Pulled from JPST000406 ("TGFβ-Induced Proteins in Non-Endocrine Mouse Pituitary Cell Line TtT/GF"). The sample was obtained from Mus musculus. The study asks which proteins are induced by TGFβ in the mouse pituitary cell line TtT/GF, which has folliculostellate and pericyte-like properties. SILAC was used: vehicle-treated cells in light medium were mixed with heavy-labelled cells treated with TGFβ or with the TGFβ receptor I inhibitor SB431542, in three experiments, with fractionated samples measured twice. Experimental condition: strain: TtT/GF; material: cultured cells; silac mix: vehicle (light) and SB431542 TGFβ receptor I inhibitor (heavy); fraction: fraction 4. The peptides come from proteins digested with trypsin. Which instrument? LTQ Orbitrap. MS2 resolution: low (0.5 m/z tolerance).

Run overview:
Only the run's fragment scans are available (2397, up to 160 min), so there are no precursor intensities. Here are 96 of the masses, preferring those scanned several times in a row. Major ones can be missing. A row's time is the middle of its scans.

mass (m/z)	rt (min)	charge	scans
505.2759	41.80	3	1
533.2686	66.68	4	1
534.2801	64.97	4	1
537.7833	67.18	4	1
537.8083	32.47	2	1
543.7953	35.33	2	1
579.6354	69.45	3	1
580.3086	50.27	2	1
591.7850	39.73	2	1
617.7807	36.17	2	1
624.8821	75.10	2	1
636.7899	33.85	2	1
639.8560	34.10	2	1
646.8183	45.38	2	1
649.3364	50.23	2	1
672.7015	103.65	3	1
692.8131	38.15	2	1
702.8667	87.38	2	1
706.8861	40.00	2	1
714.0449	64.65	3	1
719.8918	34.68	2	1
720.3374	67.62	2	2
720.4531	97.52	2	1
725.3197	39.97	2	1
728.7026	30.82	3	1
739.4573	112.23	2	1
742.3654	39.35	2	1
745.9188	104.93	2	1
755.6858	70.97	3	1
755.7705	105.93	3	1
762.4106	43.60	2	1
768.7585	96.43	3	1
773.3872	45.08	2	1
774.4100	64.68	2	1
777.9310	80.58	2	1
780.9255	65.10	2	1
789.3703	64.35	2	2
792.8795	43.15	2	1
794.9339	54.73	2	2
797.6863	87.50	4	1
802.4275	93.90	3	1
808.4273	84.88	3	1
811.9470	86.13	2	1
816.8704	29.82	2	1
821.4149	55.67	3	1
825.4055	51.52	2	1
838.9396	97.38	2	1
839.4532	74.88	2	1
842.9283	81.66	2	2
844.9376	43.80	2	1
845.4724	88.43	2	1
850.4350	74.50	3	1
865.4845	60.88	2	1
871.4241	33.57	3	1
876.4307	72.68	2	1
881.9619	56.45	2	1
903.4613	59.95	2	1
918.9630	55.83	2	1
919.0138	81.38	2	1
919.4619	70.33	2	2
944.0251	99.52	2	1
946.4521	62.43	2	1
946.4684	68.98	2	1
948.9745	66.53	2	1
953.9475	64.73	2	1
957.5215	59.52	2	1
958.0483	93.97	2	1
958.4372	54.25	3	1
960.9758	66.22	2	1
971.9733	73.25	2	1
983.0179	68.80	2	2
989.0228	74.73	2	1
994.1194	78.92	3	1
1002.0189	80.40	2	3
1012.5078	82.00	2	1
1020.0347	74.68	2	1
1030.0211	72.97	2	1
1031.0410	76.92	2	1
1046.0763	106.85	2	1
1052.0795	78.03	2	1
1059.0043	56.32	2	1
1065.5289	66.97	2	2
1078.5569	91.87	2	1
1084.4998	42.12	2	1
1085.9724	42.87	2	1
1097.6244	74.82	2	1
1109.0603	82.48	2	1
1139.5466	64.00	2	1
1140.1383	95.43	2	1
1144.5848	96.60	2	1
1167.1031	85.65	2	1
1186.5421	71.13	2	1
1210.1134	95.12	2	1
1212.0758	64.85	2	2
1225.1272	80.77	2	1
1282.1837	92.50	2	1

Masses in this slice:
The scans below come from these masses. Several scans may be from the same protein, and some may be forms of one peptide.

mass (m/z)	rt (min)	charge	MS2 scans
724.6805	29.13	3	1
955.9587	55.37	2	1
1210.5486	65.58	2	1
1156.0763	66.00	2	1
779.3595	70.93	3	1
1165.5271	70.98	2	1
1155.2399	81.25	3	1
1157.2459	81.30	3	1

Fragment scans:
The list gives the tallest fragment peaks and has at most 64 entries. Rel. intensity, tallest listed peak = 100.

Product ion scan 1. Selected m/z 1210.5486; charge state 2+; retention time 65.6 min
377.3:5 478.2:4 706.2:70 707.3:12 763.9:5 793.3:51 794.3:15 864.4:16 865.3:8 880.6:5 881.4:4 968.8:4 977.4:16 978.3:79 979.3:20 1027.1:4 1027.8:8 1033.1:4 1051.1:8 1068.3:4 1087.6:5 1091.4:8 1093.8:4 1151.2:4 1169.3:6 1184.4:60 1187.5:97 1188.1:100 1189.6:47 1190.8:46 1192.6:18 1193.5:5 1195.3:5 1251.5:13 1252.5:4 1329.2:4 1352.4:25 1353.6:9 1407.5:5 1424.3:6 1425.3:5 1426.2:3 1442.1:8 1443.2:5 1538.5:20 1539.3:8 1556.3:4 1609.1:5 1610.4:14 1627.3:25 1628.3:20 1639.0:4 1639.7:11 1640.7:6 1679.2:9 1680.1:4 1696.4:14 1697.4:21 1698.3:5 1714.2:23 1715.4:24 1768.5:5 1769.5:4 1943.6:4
Putative peptide: VFC[Carbamidomethyl]NMETGETC[Carbamidomethyl]INASPMTVPR[Label:13C(6)]
Assignment confidence: almost certain
Ions assigned: 377.3 y3 | 478.2 y4 | 706.2 y6 | 707.3 y6 13C | 763.9 b6-17 | 793.3 y7 | 794.3 y7 13C | 864.4 y8 | 978.3 y9 | 979.3 y9 13C | 1051.1 b9-17 | 1068.3 b9 | 1087.6 y19^2 | 1091.4 y10 | 1151.2 b10-18 | 1169.3 b10 | 1251.5 y11 | 1252.5 y11 13C | 1329.2 b11 | 1352.4 y12 | 1353.6 y12 13C | 1424.3 b12-18 | 1538.5 y14 | 1556.3 b13 | 1610.4 b14-17 | 1627.3 b14 | 1628.3 b14 13C | 1639.7 y15 | 1640.7 y15 13C | 1696.4 b15-18 | 1697.4 b15-17 | 1698.3 b15-17 13C | 1768.5 y16 | 1769.5 y16 13C

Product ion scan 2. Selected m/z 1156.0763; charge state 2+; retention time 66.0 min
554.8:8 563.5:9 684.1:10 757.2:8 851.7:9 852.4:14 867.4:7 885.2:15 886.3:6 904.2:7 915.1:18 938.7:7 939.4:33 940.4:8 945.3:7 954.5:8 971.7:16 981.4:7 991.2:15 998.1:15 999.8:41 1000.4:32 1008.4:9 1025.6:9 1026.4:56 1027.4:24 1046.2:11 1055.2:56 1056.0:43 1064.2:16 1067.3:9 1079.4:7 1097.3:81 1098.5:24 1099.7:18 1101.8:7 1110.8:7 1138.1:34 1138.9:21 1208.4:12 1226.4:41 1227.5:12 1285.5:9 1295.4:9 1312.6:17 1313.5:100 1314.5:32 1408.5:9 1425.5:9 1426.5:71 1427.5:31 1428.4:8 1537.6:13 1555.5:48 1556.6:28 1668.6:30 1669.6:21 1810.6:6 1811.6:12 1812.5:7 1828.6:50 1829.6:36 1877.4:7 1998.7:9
Putative peptide: LAQGIC[Carbamidomethyl]LELSEASSC[Carbamidomethyl]EEFK[Label:13C(6)]K[Label:13C(6)]
Assignment confidence: almost certain
Ions assigned: 563.5 y4 | 852.4 y6 | 867.4 b8-18 | 885.2 b8 | 886.3 b8 13C | 915.1 y15^2 | 939.4 y7 | 940.4 y7 13C | 971.7 y16^2 | 981.4 b9-17 | 999.8 y17^2 | 1008.4 y8-18 | 1026.4 y8 | 1027.4 y8 13C | 1064.2 y18^2 | 1067.3 b10-18 | 1079.4 y9-18 | 1097.3 y9 | 1098.5 y9 13C | 1208.4 y10-18 | 1226.4 y10 | 1227.5 y10 13C | 1285.5 b12 | 1295.4 y11-18 | 1313.5 y11 | 1314.5 y11 13C | 1408.5 y12-18 | 1426.5 y12 | 1427.5 y12 13C | 1537.6 y13-18 | 1555.5 y13 | 1556.6 y13 13C | 1668.6 y14 | 1669.6 y14 13C | 1810.6 y15-18 | 1811.6 y15-17 | 1812.5 y15-17 13C | 1828.6 y15 | 1829.6 y15 13C | 1998.7 y17

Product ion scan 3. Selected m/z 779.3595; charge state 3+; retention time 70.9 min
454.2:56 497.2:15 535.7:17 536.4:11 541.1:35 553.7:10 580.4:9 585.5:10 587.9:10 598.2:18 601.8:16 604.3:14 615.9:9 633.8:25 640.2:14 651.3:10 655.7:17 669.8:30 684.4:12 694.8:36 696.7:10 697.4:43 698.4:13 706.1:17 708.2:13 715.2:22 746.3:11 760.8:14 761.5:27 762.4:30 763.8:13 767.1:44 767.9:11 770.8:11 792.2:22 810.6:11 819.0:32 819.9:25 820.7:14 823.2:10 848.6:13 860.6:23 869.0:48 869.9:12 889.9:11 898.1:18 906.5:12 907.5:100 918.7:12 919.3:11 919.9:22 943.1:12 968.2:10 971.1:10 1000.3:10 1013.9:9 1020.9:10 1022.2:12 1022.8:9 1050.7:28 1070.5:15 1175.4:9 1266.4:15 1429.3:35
Putative peptide: IFSGC[Carbamidomethyl]NIENAC[Carbamidomethyl]YPLGVC[Carbamidomethyl]AER[Label:13C(6)]
Assignment confidence: almost certain
Ions assigned: 454.2 y8^2 | 535.7 y9^2 | 541.1 y4 | 553.7 b10^2 | 615.9 y10^2 | 633.8 b11^2 | 640.2 y5 | 651.3 y11^2 | 697.4 y6 | 698.4 y6 13C | 708.2 y12^2 | 715.2 b12^2 | 763.8 b13^2 or y13-18^2 | 792.2 b7 | 907.5 y8 | 1013.9 b18^2 | 1070.5 y9 | 1266.4 b11 | 1429.3 b12

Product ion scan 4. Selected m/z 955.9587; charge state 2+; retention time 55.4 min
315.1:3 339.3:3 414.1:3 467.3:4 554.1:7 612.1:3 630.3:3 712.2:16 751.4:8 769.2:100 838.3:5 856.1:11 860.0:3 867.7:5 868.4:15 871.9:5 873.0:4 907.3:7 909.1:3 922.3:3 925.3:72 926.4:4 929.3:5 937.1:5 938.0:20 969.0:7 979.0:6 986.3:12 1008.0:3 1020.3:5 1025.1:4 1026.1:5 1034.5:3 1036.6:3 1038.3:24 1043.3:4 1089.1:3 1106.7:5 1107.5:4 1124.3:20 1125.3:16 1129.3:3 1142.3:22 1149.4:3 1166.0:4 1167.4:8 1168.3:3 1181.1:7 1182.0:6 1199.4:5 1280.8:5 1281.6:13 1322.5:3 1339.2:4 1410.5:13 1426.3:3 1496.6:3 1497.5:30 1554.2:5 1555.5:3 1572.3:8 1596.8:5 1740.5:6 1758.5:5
Putative peptide: GPC[Carbamidomethyl]VSENELGVGGTSQWK[Label:13C(6)]
Assignment confidence: almost certain
Ions assigned: 414.1 b4 | 554.1 y4 | 612.1 b6-18 | 712.2 y6 | 769.2 y7 | 856.1 b8-17 | 868.4 y8 | 907.3 y9-18 | 925.3 y9 | 926.4 y9 13C | 986.3 b9 | 1020.3 y10-18 | 1038.3 y10 | 1043.3 b10 | 1124.3 b11-18 | 1142.3 b11 | 1149.4 y11-18 | 1167.4 y11 | 1168.3 y11 13C | 1199.4 b12 | 1281.6 y12 | 1410.5 y13 | 1497.5 y14 | 1555.5 b16-17 | 1596.8 y15 | 1740.5 b17-18 | 1758.5 b17

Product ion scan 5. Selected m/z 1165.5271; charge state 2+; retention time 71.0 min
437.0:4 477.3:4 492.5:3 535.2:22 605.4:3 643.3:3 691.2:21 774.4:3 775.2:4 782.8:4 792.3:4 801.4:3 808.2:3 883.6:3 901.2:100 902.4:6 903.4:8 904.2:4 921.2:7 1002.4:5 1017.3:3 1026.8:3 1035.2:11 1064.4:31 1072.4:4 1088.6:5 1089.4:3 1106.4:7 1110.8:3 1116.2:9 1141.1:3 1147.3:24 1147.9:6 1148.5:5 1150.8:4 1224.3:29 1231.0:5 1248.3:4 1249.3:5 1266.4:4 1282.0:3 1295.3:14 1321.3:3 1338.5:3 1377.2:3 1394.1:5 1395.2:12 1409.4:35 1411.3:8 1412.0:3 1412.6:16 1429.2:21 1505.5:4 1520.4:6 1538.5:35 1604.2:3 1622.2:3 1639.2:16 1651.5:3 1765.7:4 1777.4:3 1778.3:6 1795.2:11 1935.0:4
Compared with scan 3, this peptide measures about 6.02 Da lighter. Shared peaks include scan 3's b7, b11 and b12. Shifted by that mass: scan 3's y4 to 535.2, y6 to 691.2, y8 to 901.2, y9 to 1064.4.
Putative peptide: IFSGC[Carbamidomethyl]NIENAC[Carbamidomethyl]YPLGVC[Carbamidomethyl]AER
Assignment confidence: almost certain
Ions assigned: 535.2 y4 | 691.2 y6 | 775.2 b7-17 | 792.3 b7 | 901.2 y8 | 903.4 b8-18 | 921.2 b8 | 1017.3 b9-18 | 1035.2 b9 | 1064.4 y9 | 1106.4 b10 | 1224.3 y10 | 1248.3 b11-18 | 1249.3 b11-17 | 1266.4 b11 | 1295.3 y11 | 1409.4 y12 | 1411.3 b12-18 | 1429.2 b12 | 1520.4 y13-18 | 1538.5 y13 | 1639.2 b14 | 1651.5 y14 | 1765.7 y15

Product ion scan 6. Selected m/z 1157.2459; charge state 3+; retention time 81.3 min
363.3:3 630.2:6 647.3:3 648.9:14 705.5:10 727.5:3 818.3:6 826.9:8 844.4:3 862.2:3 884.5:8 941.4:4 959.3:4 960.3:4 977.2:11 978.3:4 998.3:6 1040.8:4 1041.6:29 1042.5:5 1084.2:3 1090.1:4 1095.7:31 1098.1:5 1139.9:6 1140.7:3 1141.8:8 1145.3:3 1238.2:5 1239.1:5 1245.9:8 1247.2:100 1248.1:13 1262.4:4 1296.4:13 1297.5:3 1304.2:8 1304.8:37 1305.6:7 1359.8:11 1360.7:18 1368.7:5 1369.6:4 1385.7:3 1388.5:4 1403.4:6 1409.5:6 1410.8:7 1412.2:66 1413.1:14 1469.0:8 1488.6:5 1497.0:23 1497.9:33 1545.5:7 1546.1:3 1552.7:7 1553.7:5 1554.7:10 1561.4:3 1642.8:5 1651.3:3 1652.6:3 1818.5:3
Putative peptide: GQYQGLSQDPNSLSNLDQDLPNNMIHQVPIK[Label:13C(6)]
Assignment confidence: almost certain
Ions assigned: 363.3 y3 | 647.3 b6 | 648.9 y11^2 | 705.5 y12^2 | 727.5 y6 | 826.9 y14^2 | 844.4 b8-18 | 884.5 y15^2 | 941.4 y16^2 | 977.2 b9 | 978.3 b9 13C | 998.3 y17^2 | 1041.6 y18^2 or y28^3 | 1095.7 y29^3 | 1098.1 y19^2 | 1141.8 y20^2 | 1238.2 y22-18^2 | 1247.2 y22^2 | 1304.8 y23^2 | 1359.8 y24-18^2 | 1360.7 a13 | 1368.7 y24^2 | 1388.5 b13 | 1403.4 y25-18^2 | 1412.2 y25^2 | 1469.0 y26^2 | 1497.0 y27^2 | 1554.7 b28^2 | 1561.4 y28^2 | 1642.8 y29^2

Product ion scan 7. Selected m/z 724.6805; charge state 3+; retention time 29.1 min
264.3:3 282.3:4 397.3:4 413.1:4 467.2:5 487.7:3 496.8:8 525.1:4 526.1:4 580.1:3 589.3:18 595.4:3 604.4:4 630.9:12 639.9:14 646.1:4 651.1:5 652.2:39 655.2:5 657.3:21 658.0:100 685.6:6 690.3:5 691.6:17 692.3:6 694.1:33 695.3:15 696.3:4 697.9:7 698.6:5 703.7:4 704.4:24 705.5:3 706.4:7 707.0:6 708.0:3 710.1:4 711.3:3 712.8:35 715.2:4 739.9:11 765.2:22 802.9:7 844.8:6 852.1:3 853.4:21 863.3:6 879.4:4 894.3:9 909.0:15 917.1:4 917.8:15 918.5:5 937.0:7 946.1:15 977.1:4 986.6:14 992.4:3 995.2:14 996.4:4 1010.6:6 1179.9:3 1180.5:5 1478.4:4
Putative peptide: VTHETSAHEGQTEAPSIDEK[Label:13C(6)]
Assignment confidence: almost certain
Ions assigned: 467.2 b4 | 496.8 b9^2 | 525.1 b10^2 | 589.3 b11^2 | 630.9 b12-18^2 or b18^3 | 639.9 b12^2 | 652.2 y18-18^3 or y18-17^3 | 658.0 y18^3 | 691.6 y19^3 | 694.1 y6 | 695.3 y6 13C | 704.4 b13^2 | 739.9 b14^2 | 765.2 y7 | 802.9 y15^2 | 853.4 y16^2 | 863.3 b8 | 894.3 y8 | 909.0 y17-18^2 | 917.8 y17^2 | 946.1 b18^2 | 986.6 y18^2 | 992.4 b9 | 995.2 y9 | 1180.5 y11 | 1478.4 b14

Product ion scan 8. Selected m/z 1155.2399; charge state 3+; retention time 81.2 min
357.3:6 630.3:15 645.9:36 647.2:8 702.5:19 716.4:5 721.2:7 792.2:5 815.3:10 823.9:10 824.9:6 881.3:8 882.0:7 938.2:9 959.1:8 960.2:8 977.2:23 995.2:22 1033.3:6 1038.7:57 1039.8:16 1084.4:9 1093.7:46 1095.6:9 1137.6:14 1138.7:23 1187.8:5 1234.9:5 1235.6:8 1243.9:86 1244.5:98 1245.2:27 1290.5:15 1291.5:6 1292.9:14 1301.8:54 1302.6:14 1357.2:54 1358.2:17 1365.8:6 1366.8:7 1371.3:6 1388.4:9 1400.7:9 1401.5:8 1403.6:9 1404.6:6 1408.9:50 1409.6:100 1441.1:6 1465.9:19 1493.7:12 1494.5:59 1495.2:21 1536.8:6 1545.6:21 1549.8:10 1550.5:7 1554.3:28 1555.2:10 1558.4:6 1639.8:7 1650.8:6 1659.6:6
Relative to scan 6, this peptide measures about 6.02 Da lighter. The peaks in common include that scan's b6 and b28^2. Moved by the same mass, divided by the ion's charge: that scan's y3 to 357.3, y11^2 to 645.9, y12^2 to 702.5, y15^2 to 881.3, y16^2 to 938.2.
Putative peptide: GQYQGLSQDPNSLSNLDQDLPNNMIHQVPIK
Assignment confidence: almost certain
Ions assigned: 357.3 y3 | 630.3 b6-17 | 645.9 y11^2 | 647.2 b6 | 702.5 y12^2 | 716.4 b7-18 | 823.9 y14^2 or y22-18^3 | 881.3 y15^2 | 938.2 y16^2 | 995.2 y17^2 | 1038.7 y18^2 | 1093.7 y29^3 | 1095.6 y19^2 | 1138.7 y20^2 | 1244.5 y22^2 | 1290.5 y11 | 1291.5 y11 13C | 1292.9 y23-18^2 | 1301.8 y23^2 | 1365.8 y24^2 | 1403.6 y12 | 1404.6 y12 13C | 1409.6 y25^2 | 1441.1 b26^2 | 1465.9 y26^2 | 1494.5 y27^2 | 1545.6 b28-18^2 or b28-17^2 | 1554.3 b28^2 | 1558.4 y28^2 | 1639.8 y29^2 | 1659.6 b30^2

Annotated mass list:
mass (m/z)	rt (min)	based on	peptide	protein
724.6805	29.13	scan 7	VTHETSAHEGQTEAPSIDEK[Label:13C(6)]	Uchl3 (or a close relative)
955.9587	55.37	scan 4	GPC[Carbamidomethyl]VSENELGVGGTSQWK[Label:13C(6)]	Sec23b
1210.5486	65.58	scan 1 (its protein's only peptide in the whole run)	VFC[Carbamidomethyl]NMETGETC[Carbamidomethyl]INASPMTVPR[Label:13C(6)]	Col3a1 (rests on one peptide)
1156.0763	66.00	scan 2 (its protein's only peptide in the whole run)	LAQGIC[Carbamidomethyl]LELSEASSC[Carbamidomethyl]EEFK[Label:13C(6)]K[Label:13C(6)]	Cd34 (rests on one peptide)
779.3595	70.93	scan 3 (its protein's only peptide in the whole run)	IFSGC[Carbamidomethyl]NIENAC[Carbamidomethyl]YPLGVC[Carbamidomethyl]AER[Label:13C(6)]	Cda (rests on one peptide)
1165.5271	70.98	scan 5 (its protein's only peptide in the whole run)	IFSGC[Carbamidomethyl]NIENAC[Carbamidomethyl]YPLGVC[Carbamidomethyl]AER	Cda (rests on one peptide)
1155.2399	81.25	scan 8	GQYQGLSQDPNSLSNLDQDLPNNMIHQVPIK	Uggt1
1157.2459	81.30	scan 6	GQYQGLSQDPNSLSNLDQDLPNNMIHQVPIK[Label:13C(6)]	Uggt1